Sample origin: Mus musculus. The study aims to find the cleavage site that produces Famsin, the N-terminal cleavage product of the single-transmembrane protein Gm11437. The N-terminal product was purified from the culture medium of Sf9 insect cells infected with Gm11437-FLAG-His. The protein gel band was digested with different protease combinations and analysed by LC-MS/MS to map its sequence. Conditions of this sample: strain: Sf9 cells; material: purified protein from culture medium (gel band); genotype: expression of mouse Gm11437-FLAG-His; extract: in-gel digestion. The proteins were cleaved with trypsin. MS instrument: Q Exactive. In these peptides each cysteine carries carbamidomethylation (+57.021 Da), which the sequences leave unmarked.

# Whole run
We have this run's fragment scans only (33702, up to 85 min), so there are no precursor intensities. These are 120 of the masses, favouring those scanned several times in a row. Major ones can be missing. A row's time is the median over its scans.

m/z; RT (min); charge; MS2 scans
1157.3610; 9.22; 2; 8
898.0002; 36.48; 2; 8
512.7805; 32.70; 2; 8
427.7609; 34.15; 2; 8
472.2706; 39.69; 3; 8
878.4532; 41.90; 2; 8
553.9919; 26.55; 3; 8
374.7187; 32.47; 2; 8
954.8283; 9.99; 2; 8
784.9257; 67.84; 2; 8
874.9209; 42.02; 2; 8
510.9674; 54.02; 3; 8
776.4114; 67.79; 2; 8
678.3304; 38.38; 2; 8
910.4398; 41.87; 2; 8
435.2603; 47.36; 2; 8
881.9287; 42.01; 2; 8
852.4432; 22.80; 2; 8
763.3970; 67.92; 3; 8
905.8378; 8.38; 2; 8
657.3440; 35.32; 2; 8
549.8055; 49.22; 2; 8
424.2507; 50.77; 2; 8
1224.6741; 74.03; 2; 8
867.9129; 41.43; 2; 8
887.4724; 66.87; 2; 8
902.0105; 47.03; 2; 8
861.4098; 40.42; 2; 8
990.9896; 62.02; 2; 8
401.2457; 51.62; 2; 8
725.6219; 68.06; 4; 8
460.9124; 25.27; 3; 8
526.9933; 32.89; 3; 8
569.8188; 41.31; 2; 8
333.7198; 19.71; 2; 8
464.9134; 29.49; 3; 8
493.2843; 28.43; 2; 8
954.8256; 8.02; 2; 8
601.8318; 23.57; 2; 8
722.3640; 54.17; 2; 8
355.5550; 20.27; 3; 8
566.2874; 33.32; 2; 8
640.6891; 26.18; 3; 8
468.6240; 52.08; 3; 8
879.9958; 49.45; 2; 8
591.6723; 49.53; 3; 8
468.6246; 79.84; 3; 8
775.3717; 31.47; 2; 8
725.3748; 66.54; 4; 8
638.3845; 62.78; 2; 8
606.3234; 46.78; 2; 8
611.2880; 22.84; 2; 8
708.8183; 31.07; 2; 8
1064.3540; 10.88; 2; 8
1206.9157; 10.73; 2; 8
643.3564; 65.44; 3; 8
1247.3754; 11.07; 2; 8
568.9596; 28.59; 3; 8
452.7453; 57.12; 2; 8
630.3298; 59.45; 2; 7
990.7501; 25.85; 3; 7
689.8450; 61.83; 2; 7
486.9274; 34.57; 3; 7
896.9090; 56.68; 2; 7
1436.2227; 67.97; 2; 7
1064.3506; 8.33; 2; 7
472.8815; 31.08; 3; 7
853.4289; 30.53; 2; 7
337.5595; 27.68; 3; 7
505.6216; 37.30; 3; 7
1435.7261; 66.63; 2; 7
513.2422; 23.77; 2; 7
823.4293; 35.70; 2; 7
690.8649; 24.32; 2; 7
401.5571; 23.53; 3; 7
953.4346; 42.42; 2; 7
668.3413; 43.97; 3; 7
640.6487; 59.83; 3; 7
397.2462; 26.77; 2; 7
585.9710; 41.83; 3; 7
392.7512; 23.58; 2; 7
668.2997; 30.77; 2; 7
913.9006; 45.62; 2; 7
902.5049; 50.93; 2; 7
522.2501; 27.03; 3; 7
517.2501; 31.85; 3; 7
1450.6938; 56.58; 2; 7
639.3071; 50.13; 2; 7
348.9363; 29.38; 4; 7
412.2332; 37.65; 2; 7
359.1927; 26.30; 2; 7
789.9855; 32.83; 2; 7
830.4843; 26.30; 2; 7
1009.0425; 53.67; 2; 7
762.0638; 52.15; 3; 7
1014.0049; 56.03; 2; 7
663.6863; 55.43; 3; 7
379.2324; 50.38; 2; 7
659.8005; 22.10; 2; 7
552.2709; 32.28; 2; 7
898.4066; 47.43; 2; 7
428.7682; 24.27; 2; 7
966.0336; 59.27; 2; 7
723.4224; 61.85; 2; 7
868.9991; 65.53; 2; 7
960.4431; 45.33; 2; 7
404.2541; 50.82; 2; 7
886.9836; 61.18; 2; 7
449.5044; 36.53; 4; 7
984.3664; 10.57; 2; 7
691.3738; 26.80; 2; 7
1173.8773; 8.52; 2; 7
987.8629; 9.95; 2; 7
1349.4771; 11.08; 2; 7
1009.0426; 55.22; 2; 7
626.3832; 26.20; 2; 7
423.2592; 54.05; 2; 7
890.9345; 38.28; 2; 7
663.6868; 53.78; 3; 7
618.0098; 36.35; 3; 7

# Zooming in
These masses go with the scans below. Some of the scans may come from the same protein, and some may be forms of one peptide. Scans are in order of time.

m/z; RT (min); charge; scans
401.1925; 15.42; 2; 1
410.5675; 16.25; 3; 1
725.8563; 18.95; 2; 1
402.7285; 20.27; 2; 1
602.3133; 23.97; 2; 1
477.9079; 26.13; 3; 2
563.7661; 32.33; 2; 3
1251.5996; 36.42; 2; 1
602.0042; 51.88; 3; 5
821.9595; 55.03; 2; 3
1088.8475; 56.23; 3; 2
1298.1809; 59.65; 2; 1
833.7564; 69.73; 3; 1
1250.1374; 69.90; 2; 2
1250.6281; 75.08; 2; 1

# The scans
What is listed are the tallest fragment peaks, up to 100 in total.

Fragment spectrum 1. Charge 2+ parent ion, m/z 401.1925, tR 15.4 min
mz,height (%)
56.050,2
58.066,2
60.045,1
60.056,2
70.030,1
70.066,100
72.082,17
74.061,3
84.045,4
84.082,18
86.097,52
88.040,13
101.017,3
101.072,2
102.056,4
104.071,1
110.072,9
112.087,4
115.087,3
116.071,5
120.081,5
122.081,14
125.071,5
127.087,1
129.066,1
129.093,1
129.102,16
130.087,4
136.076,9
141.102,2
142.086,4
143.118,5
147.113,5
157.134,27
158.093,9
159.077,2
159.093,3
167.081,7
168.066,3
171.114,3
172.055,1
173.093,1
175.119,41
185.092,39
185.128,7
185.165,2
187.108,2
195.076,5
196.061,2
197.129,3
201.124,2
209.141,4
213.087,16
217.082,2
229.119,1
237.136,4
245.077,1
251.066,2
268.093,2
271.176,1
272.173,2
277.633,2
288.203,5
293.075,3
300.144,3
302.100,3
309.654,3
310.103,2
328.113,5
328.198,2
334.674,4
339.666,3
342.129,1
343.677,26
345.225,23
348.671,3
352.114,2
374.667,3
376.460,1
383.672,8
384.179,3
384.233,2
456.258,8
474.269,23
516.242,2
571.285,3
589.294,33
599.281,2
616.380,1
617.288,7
Best match: DPDEGIR, 95%
Assignments: Imm-P (70.066), Imm-E-H2O (84.045), Imm-L/I (86.097), a1 (88.040), Imm-E (102.056), Imm-R-NH3 (112.087), internal GI-CO (143.118), y1-NH3 (158.093), internal GI (171.114), y1 (175.119), a2 (185.092), b2-H2O (195.076), b2 (213.087), internal DE-CO (217.082), internal DE (245.077), y2-NH3 (271.176), y2 (288.203), internal DEG (302.100), b3-H2O (310.103), b3 (328.113), y3-NH3 (328.198), y6-H2O 2+ (334.674), internal PDE (342.129), y6 2+ (343.677), y3 (345.225), y4-H2O (456.258), y4 (474.269), y5-H2O (571.285), y5 (589.294)

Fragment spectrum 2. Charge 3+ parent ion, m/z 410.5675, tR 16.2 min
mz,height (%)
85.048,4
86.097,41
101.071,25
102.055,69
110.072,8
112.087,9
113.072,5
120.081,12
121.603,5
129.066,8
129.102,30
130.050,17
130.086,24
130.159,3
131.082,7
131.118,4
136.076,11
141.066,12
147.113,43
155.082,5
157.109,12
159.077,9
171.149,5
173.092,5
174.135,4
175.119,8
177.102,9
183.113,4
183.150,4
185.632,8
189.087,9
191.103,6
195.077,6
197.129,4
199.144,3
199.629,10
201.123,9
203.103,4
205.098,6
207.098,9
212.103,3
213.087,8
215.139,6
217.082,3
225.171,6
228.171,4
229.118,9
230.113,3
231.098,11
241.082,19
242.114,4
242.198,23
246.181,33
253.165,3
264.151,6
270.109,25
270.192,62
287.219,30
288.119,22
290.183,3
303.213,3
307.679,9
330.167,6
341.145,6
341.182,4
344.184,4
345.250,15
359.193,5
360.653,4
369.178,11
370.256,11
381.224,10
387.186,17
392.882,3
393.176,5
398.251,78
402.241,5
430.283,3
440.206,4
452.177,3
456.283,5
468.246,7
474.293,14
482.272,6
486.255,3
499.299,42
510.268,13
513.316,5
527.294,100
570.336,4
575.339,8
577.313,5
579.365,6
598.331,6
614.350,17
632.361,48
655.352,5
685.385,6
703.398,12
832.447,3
Best match: RIQEAGTEVVK, 99%
Assignments: Imm-L/I (86.097), Imm-Q (101.071), Imm-E (102.055), Imm-R-NH3 (112.087), internal AG (129.066), y1-H2O (129.102), y1-NH3 (130.086), internal GT-CO (131.082), internal GT-H2O (141.066), y1 (147.113), internal GT (159.077), internal VV-CO (171.149), internal VV (199.144), b3 2+ (199.629), internal EV-CO (201.123), internal TE-CO (203.103), internal AGT-H2O (212.103), internal TE-H2O (213.087), y2-H2O (228.171), internal EV (229.118), internal AGT (230.113), internal TE (231.098), a2 (242.198), y2 (246.181), b2-NH3 (253.165), b4 2+ (264.151), internal GTE-H2O (270.109), b2 (270.192), internal GTE (288.119), y6-H2O 2+ (307.679), internal TEV (330.167), y3 (345.250), a3 (370.256), b3-NH3 (381.224), internal GTEV (387.186), b3 (398.251), y4-H2O (456.283), y4 (474.293), a4 (499.299), b4-NH3 (510.268), b4 (527.294), a5 (570.336), y5 (575.339), b5 (598.331), y6-H2O (614.350), y6 (632.361), b6 (655.352), y7-H2O (685.385), y7 (703.398), y8 (832.447)

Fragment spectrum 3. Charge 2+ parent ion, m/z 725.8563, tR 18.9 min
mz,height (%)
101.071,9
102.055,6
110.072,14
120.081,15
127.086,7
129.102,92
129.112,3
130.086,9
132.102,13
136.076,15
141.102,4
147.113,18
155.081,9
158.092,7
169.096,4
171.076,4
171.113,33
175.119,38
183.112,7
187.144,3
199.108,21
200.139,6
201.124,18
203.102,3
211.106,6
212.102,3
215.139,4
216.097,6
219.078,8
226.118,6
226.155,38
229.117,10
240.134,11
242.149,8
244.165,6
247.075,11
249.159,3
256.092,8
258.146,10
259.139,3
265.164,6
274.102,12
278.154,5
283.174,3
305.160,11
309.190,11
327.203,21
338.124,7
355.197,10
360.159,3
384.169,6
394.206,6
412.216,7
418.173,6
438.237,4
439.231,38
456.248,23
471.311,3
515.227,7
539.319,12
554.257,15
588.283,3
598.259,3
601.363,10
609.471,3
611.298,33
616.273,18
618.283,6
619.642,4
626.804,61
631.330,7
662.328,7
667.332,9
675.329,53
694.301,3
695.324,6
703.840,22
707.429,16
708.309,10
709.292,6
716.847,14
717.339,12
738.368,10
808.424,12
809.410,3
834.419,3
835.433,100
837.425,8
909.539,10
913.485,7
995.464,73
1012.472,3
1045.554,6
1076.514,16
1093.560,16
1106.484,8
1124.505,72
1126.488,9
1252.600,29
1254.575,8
Best match: TPKECPAIDYTR, 99%
Assignments: Imm-E (102.055), Imm-R (129.112), Imm-Y (136.076), internal PA-CO (141.102), y1-NH3 (158.092), internal PA (169.096), a2 (171.113), y1 (175.119), b2 (199.108), internal ID-CO (201.124), internal PK (226.155), internal ID (229.117), internal KE-H2O (240.134), internal KE (258.146), y2-NH3 (259.139), b3-H2O (309.190), b3 (327.203), internal PKE (355.197), b7-NH3 2+ (384.169), internal KEC (418.173), b4-H2O (438.237), y3 (439.231), b4 (456.248), internal PKEC (515.227), y4 (554.257), a5 (588.283), b5 (616.273), y10 2+ (626.804), y11 2+ (675.329), b6-H2O (695.324), precursor-H2O 2+ (716.847), precursor-NH3 2+ (717.339), y7 (835.433), y8 (995.464), b9 (1012.472), y9-H2O (1106.484), y9 (1124.505), y10 (1252.600)

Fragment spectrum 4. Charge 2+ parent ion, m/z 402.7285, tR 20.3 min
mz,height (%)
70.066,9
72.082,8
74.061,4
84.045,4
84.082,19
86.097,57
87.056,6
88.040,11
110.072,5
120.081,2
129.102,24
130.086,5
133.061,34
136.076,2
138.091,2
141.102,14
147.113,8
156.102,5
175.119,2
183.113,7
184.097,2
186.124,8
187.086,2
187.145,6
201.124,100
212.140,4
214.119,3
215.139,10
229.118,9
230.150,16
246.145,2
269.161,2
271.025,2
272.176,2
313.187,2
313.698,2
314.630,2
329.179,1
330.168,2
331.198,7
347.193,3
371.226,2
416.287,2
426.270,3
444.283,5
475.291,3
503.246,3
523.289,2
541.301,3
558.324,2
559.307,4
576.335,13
Best match: DLTKTLN, 95%
Assignments: Imm-T (74.061), Imm-K-NH3 (84.082), Imm-L/I (86.097), Imm-N (87.056), a1 (88.040), y1 (133.061), internal LT-CO (187.145), a2 (201.124), internal TK-H2O (212.140), internal LT (215.139), b2 (229.118), internal TK (230.150), y2 (246.145), internal TKT-H2O (313.187), y3-H2O (329.179), b3 (330.168), internal TKT (331.198), y3 (347.193), internal LTKT (444.283), y4 (475.291), b5-H2O (541.301), y5-H2O (558.324), b5 (559.307), y5 (576.335)

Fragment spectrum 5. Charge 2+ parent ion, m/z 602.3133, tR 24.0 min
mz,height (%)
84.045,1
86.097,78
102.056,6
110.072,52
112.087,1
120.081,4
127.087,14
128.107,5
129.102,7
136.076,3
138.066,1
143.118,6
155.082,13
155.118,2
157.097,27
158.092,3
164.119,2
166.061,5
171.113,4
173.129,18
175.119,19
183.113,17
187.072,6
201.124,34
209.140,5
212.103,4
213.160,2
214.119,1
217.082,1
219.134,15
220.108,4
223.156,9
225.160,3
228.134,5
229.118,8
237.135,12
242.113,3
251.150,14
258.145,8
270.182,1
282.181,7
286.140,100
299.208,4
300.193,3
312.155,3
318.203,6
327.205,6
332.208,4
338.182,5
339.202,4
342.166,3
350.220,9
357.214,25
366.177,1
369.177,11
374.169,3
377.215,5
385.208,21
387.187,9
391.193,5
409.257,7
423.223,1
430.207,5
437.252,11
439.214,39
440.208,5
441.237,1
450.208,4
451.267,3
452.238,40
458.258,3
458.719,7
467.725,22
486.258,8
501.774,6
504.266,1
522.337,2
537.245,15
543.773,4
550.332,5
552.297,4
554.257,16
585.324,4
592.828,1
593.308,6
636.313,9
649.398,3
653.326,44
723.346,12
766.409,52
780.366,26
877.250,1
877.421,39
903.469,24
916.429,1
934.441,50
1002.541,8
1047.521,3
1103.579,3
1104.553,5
Best match: VGIGPGSVCTTR, 99%
Assignments: Imm-L/I (86.097), Imm-R-NH3 (112.087), a2 (129.102), b2 (157.097), y1-NH3 (158.092), y1 (175.119), internal GPG (212.103), internal GIG (228.134), internal PGS (242.113), b3 (270.182), a4 (299.208), b4 (327.205), y3 (377.215), y8-H2O 2+ (430.207), y8 2+ (439.214), y9-H2O 2+ (458.719), y9 2+ (467.725), y4 (537.245), y11-H2O 2+ (543.773), precursor-H2O 2+ (593.308), y5 (636.313), y6 (723.346), y7 (780.366), y8 (877.421), y9-H2O (916.429), y9 (934.441), y10 (1047.521), y11 (1104.553)

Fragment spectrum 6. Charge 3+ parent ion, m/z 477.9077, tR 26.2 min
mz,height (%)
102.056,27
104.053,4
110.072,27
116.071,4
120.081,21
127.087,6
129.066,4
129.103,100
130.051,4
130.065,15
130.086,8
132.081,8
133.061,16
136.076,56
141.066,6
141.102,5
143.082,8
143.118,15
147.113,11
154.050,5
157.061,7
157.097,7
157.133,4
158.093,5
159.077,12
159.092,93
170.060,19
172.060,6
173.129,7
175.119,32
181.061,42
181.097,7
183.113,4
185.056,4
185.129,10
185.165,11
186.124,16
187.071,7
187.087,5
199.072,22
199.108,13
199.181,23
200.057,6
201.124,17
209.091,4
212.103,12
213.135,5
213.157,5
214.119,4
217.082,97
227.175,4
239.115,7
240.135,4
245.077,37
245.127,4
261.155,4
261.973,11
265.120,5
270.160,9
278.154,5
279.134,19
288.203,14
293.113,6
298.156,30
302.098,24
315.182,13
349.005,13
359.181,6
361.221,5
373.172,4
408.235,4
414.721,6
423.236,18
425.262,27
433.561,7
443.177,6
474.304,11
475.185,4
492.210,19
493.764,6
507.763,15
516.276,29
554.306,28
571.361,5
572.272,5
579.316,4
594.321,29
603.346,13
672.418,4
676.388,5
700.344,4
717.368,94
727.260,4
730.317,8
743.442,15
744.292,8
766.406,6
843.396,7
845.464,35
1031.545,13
Best match: DEGVWKYEHLR, 99%
Assignments: Imm-E (102.056), Imm-H (110.072), internal GV-CO (129.103), Imm-Y (136.076), internal GV (157.097), y1-NH3 (158.093), internal EG-CO (159.077), Imm-W (159.092), y1 (175.119), internal EG (187.071), y3 2+ (213.135), a2 (217.082), b2 (245.077), internal YE-CO (265.120), y2 (288.203), internal YE (293.113), b3 (302.098), internal WK (315.182), y3-NH3 (408.235), y6-NH3 2+ (414.721), y6 2+ (423.236), y3 (425.262), y7-NH3 2+ (507.763), y7 2+ (516.276), y4 (554.306), y9 2+ (594.321), y5-NH3 (700.344), y5 (717.368), y6 (845.464), y7 (1031.545)

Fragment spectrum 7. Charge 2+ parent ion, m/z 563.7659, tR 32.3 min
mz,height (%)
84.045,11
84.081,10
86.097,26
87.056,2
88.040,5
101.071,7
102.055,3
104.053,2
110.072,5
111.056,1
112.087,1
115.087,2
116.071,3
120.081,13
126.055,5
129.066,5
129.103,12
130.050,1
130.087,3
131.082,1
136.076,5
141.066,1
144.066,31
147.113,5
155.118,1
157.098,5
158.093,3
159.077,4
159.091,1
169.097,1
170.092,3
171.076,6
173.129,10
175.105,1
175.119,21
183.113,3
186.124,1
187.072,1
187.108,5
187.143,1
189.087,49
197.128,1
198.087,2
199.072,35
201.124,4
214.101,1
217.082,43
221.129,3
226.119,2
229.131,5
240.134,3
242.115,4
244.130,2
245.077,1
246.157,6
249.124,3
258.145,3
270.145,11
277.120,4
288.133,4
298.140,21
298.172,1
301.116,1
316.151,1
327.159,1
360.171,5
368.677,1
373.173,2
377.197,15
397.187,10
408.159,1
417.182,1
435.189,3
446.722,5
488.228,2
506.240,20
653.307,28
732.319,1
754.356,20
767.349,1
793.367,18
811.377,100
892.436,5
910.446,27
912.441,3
Best match: DTVGTFEMAR, 99%
Assignments: Imm-E-H2O (84.045), a1 (88.040), Imm-E (102.055), Imm-M (104.053), Imm-R-NH3 (112.087), Imm-F (120.081), internal VG-CO (129.103), internal GT-CO (131.082), internal GT-H2O (141.066), internal VG (157.098), y1-NH3 (158.093), internal GT (159.077), internal TV-CO (173.129), y1 (175.119), internal TV-H2O (183.113), a2 (189.087), b2-H2O (199.072), internal TV (201.124), b2 (217.082), internal TF-CO (221.129), y2-NH3 (229.131), internal TVG-H2O (240.134), y2 (246.157), internal TF (249.124), internal TVG (258.145), internal FE (277.120), b3-H2O (298.140), b3 (316.151), y5 2+ (327.159), y3-NH3 (360.171), y6-H2O 2+ (368.677), b4 (373.173), y3 (377.197), y7-H2O 2+ (397.187), internal FEM (408.159), internal GTFE (435.189), y8-H2O 2+ (446.722), y4-H2O (488.228), y4 (506.240), y5 (653.307), b7-H2O (732.319), y6 (754.356), y7-H2O (793.367), y7 (811.377), y8-H2O (892.436), y8 (910.446)

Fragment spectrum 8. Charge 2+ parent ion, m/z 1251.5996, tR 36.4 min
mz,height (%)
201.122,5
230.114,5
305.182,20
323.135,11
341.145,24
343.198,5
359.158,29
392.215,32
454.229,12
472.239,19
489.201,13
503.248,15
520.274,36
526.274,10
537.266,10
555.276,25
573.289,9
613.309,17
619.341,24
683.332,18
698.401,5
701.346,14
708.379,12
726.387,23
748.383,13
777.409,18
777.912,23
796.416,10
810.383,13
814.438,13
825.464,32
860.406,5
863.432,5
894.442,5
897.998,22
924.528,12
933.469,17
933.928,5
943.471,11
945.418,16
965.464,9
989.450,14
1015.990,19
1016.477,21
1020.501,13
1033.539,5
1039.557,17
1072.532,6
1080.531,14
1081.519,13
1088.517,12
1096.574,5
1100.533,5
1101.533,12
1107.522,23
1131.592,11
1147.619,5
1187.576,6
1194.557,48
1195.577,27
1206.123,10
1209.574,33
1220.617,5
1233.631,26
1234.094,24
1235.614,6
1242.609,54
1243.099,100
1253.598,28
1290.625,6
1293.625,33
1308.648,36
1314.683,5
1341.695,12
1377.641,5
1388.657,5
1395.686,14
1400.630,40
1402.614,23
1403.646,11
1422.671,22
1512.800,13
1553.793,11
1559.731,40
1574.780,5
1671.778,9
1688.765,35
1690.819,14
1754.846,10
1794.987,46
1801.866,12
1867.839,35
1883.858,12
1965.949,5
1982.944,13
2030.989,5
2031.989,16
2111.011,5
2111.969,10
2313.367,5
Best match: ETQITQIEHEVSSSGQEVQSSAK, 90%
Assignments: y2-NH3 (201.122), internal TQ (230.114), y3 (305.182), b3-H2O (341.145), internal TQI (343.198), b3 (359.158), y4 (392.215), b4-H2O (454.229), b4 (472.239), y5-NH3 (503.248), y5 (520.274), b5-H2O (555.276), b5 (573.289), y6 (619.341), b6-H2O (683.332), b6 (701.346), y7 (748.383), b7-H2O (796.416), b7 (814.438), y9 (933.469), b17-NH3 2+ (933.928), b8 (943.471), y18 2+ (965.464), y19 2+ (1015.990), y10 (1020.501), y20 2+ (1072.532), b9 (1080.531), y11 (1107.522), y12 (1194.557), b10 (1209.574), precursor-H2O 2+ (1242.609), precursor-NH3 2+ (1243.099), b11-H2O (1290.625), y13 (1293.625), b11 (1308.648), b12-H2O (1377.641), b12 (1395.686), y14 (1422.671), y15 (1559.731), y16-NH3 (1671.778), y16 (1688.765), b16 (1754.846), y17 (1801.866), b17 (1883.858), b18 (1982.944), y19 (2030.989), b19 (2111.011)

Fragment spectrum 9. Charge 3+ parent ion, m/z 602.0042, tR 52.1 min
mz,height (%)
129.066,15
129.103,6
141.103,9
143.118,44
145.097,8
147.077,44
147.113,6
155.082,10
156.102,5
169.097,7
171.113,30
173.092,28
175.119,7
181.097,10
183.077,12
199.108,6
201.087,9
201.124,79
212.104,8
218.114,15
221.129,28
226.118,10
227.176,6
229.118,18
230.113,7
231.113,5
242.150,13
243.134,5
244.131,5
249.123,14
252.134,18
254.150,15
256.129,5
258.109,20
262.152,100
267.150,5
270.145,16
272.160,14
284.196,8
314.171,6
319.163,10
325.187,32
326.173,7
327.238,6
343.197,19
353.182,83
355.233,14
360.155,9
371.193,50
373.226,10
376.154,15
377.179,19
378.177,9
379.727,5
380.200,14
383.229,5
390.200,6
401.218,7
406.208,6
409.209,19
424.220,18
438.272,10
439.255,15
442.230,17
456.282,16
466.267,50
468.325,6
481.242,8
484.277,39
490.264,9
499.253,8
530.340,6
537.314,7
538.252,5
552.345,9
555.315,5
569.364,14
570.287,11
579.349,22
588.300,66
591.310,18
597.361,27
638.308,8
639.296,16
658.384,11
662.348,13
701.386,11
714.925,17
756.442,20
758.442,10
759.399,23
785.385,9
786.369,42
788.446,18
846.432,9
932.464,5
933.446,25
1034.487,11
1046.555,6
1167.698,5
Best match: unknown

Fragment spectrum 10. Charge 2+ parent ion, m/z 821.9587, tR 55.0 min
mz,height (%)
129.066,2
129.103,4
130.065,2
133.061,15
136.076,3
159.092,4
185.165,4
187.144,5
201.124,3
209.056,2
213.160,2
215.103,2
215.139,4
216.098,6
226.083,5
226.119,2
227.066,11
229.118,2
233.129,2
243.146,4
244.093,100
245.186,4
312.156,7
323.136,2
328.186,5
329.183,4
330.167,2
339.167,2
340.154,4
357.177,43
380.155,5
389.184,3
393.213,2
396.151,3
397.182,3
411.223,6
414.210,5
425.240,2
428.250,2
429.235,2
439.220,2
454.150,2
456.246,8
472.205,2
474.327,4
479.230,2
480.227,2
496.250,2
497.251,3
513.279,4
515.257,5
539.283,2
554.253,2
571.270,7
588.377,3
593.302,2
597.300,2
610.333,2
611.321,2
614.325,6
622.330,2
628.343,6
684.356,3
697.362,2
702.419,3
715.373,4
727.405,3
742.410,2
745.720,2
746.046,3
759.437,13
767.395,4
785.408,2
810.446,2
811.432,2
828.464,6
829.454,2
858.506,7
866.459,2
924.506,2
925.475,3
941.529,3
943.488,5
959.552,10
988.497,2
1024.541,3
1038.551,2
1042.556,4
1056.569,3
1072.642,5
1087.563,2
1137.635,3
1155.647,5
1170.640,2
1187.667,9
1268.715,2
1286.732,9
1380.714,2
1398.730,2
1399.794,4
Best match: DQIVDLTVGNNKTLL, 99%
Assignments: internal IV-CO (185.165), internal LT-CO (187.144), internal TV (201.124), internal IV (213.160), internal VD (215.103), internal LT (215.139), a2 (216.098), b2-H2O (226.083), b2-NH3 (227.066), internal DL (229.118), internal NK (243.146), b2 (244.093), y2 (245.186), internal DLT-H2O (312.156), internal IVD (328.186), a3 (329.183), internal DLT (330.167), b3-H2O (339.167), b3-NH3 (340.154), b3 (357.177), internal GNNK (414.210), a4 (428.250), internal VDLT (429.235), b4-NH3 (439.220), b4 (456.246), y4 (474.327), b5-NH3 (554.253), b5 (571.270), y5 (588.377), b6 (684.356), y6 (702.419), y7-NH3 (742.410), y7 (759.437), b7-H2O (767.395), b7 (785.408), y8 (858.506), b8-H2O (866.459), y9 (959.552), y10 (1072.642), y11-NH3 (1170.640), y11 (1187.667), y12-H2O (1268.715), y12 (1286.732), b13-H2O (1380.714), b13 (1398.730)

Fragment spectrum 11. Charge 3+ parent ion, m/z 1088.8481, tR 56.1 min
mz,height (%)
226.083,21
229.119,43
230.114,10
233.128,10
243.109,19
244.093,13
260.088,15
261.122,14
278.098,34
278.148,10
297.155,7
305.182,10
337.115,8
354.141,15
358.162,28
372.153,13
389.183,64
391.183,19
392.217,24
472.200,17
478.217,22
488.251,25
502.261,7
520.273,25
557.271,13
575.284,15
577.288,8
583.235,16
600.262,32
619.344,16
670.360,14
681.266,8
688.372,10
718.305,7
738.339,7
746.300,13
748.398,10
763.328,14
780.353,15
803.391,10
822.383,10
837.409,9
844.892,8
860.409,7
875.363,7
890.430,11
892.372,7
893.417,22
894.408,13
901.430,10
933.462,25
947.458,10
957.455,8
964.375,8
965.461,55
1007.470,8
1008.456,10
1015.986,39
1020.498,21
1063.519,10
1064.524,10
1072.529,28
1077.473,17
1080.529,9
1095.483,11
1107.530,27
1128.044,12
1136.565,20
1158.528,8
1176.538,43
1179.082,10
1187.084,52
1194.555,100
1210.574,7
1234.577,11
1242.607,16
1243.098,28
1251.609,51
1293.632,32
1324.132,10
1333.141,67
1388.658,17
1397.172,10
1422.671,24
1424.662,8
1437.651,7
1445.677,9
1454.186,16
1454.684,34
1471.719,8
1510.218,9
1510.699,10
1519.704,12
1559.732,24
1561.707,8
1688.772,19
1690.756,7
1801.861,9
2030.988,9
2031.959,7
Against scan 8, the neutral mass is about 762.34 Da heavier. Recurring here: scan 8's y14, y15, y16, y17, y18 2+, y19, y19 2+ and y20 2+.
Best match: DIENQYETQITQIEHEVSSSGQEVQSSAK, 99%
Assignments: internal EN-H2O (226.083), b2 (229.119), internal TQ (230.114), internal NQ (243.109), internal EN (244.093), y3 (305.182), internal ENQ-H2O (354.141), b3 (358.162), internal ENQ (372.153), y4 (392.217), b4 (472.200), y5-H2O (502.261), y5 (520.273), b5-NH3 (583.235), b5 (600.262), y6 (619.344), b6-NH3 (746.300), b6 (763.328), y16 2+ (844.892), b7 (892.372), y17 2+ (901.430), y9 (933.462), y18 2+ (965.461), y19-NH3 2+ (1007.470), y19 2+ (1015.986), y10 (1020.498), y20-H2O 2+ (1063.519), y20 2+ (1072.529), y11 (1107.530), y21-NH3 2+ (1128.044), y21 2+ (1136.565), y12-H2O (1176.538), y22 2+ (1187.084), y12 (1194.555), y23-H2O 2+ (1242.607), y23-NH3 2+ (1243.098), y23 2+ (1251.609), y13 (1293.632), y24-H2O 2+ (1324.132), y24 2+ (1333.141), y25-NH3 2+ (1388.658), y25 2+ (1397.172), y14 (1422.671), y26 2+ (1454.186), y26 2+ M+1 (1454.684), y15 (1559.732), y16 (1688.772), y17 (1801.861), y19 (2030.988)

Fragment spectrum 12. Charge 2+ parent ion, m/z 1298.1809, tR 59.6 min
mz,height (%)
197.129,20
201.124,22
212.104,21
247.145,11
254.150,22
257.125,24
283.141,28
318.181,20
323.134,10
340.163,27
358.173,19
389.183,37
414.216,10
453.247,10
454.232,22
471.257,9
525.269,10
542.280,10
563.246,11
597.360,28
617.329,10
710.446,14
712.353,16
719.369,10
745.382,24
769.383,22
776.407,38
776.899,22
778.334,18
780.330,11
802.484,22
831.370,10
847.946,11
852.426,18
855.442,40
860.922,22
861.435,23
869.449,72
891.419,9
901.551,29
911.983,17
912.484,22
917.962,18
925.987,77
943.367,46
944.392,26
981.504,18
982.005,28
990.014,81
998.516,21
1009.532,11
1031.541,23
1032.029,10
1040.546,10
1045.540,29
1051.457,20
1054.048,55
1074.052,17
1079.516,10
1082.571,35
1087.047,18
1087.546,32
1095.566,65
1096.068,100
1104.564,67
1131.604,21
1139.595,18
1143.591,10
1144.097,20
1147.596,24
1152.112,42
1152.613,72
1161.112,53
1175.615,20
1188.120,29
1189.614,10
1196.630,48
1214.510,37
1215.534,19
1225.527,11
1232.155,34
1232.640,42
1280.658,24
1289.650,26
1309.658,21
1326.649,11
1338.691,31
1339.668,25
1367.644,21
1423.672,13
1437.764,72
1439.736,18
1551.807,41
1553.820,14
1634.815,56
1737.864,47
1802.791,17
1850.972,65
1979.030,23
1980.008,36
Best match: none found

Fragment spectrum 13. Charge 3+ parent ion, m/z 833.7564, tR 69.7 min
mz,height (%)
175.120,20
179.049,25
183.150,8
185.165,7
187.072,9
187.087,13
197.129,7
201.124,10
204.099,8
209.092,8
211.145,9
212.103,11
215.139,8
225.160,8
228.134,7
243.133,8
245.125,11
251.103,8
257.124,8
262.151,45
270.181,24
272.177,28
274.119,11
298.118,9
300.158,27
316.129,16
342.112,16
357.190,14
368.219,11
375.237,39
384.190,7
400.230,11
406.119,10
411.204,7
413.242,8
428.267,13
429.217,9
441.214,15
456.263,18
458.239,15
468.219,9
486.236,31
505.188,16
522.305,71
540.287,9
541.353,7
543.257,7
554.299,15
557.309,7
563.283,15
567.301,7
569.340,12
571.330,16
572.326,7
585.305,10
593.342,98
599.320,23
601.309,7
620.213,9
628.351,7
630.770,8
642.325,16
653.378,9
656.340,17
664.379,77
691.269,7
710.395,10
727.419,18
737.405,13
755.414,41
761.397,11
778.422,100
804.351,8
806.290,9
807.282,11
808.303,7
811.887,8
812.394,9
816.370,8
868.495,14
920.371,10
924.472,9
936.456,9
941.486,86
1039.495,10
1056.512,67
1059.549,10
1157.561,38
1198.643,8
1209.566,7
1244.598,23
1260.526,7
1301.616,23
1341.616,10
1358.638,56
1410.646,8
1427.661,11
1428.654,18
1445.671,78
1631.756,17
Best match: GLEWLGVIWSGGSTDYNAAFISR, 99%
Assignments: y1 (175.120), internal IS (201.124), internal LE-CO (215.139), internal LE (243.133), y2-NH3 (245.125), internal NAA (257.124), y2 (262.151), internal LGV (270.181), internal WS (274.119), internal EW-H2O (298.118), b3 (300.158), internal EW (316.129), internal WLG (357.190), y3 (375.237), internal LEW-H2O (411.204), internal LEW (429.217), internal WLGV (456.263), a4 (458.239), b4 (486.236), y4 (522.305), y5 (593.342), b5 (599.320), a6 (628.351), b6 (656.340), y6 (664.379), a7 (727.419), b7-H2O (737.405), b7 (755.414), y7-NH3 (761.397), y7 (778.422), b8 (868.495), y8 (941.486), y9-NH3 (1039.495), y9 (1056.512), y10 (1157.561), y11 (1244.598), y12 (1301.616), y13-NH3 (1341.616), y13 (1358.638), y14-H2O (1427.661), y14-NH3 (1428.654), y14 (1445.671), y15 (1631.756)

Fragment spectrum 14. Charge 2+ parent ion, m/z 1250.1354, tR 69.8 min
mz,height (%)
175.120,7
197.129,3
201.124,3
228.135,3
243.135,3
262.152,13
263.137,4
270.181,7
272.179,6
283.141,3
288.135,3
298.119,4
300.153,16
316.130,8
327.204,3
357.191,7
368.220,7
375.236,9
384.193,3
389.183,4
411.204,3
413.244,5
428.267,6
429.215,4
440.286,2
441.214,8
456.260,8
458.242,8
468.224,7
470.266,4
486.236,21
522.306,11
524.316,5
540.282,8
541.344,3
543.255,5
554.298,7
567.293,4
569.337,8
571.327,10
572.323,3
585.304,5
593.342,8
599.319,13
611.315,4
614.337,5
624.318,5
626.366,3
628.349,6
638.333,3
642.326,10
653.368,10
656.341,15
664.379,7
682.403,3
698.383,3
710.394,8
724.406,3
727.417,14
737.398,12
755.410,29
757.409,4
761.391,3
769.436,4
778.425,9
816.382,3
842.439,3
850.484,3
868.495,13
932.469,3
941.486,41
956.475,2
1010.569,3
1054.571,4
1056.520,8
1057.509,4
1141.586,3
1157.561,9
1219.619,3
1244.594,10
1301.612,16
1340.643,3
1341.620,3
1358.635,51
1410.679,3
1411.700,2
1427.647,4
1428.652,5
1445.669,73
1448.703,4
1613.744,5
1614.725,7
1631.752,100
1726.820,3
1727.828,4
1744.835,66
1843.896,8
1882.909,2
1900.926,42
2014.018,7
Same neutral mass as scan 13, in a different charge state and at about the same time. Recurring here: that scan's y8, y9, y10, y11, y12, y13, y14 and y15.
Best match: GLEWLGVIWSGGSTDYNAAFISR, 90%
Assignments: y1 (175.120), internal IS (201.124), internal LE (243.135), y2 (262.152), internal LGV (270.181), internal EW-CO (288.135), internal EW-H2O (298.119), b3 (300.153), internal EW (316.130), internal WLG (357.191), y3 (375.236), internal LEW-H2O (411.204), internal LEW (429.215), internal WLGV (456.260), a4 (458.242), b4-H2O (468.224), b4 (486.236), y4 (522.306), a5 (571.327), y5 (593.342), b5 (599.319), a6 (628.349), b6-H2O (638.333), b6 (656.341), y6 (664.379), a7 (727.417), b7-H2O (737.398), b7 (755.410), y7-NH3 (761.391), y7 (778.425), y15 2+ (816.382), b8-H2O (850.484), b8 (868.495), y8 (941.486), b9 (1054.571), y9 (1056.520), y10 (1157.561), y11 (1244.594), y12 (1301.612), y13-NH3 (1341.620), y13 (1358.635), y14-H2O (1427.647), y14-NH3 (1428.652), y14 (1445.669), y15-H2O (1613.744), y15-NH3 (1614.725), y15 (1631.752), y16-H2O (1726.820), y16-H2O M+1 (1727.828), y16 (1744.835), y17 (1843.896), y18-H2O (1882.909), y18 (1900.926), y19 (2014.018)

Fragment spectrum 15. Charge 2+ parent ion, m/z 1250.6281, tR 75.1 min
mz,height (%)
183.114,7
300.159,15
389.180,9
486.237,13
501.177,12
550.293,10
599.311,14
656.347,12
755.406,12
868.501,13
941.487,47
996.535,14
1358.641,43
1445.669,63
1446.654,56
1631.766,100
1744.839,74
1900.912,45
Best match: GLEWLGVIWSGGSTDYNAAFISR as its M+1 isotope, 90%
Assignments: b3 (300.159), b4 (486.237), b5 (599.311), b6 (656.347), b7 (755.406), b8 (868.501), y8 (941.487), y13 (1358.641), y14 (1445.669), y15 (1631.766), y16 (1744.839), y18 (1900.912)

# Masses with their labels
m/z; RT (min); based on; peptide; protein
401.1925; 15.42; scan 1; DPDEGIR; Cs
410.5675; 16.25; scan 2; RIQEAGTEVVK; Mdh2
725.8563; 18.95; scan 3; TPKECPAIDYTR; Mob4
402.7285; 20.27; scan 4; DLTKTLN; KRT9 of Homo sapiens (or a close relative), a contaminant
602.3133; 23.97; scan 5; VGIGPGSVCTTR; Gmpr2
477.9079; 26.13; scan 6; DEGVWKYEHLR; Mob4
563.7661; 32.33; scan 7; DTVGTFEMAR; Gmpr2
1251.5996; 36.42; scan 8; ETQITQIEHEVSSSGQEVQSSAK; KRT9 of Homo sapiens (or a close relative), a contaminant
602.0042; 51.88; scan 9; unassigned; -
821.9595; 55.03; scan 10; DQIVDLTVGNNKTLL; KRT9 of Homo sapiens (or a close relative), a contaminant
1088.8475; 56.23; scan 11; DIENQYETQITQIEHEVSSSGQEVQSSAK; KRT9 of Homo sapiens (or a close relative), a contaminant
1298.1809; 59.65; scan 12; unassigned; -
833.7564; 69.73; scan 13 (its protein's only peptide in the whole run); GLEWLGVIWSGGSTDYNAAFISR; Ighv2-4 (rests on one peptide)
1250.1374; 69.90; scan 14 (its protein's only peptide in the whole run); GLEWLGVIWSGGSTDYNAAFISR; Ighv2-4 (rests on one peptide)
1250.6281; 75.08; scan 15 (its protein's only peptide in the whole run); GLEWLGVIWSGGSTDYNAAFISR as its M+1 isotope; Ighv2-4 (rests on one peptide)

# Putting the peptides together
- Scans 3 and 6: 2 peptides of MOB-like protein phocein (Mob4, Q6PEB6). These scans cover residues 65-75 and 115-126 of its 225 residues.
- Scans 4, 8, 10 and 11: 4 peptides of Keratin, type I cytoskeletal 9 (KRT9, P35527, Homo sapiens), a common contaminant. These scans cover residues 213-227, 318-324 and 340-368 of its 623 residues.
- Scans 5 and 7: 2 peptides of GMP reductase 2 (Gmpr2, Q99L27). These scans cover residues 56-65 and 178-189 of its 348 residues.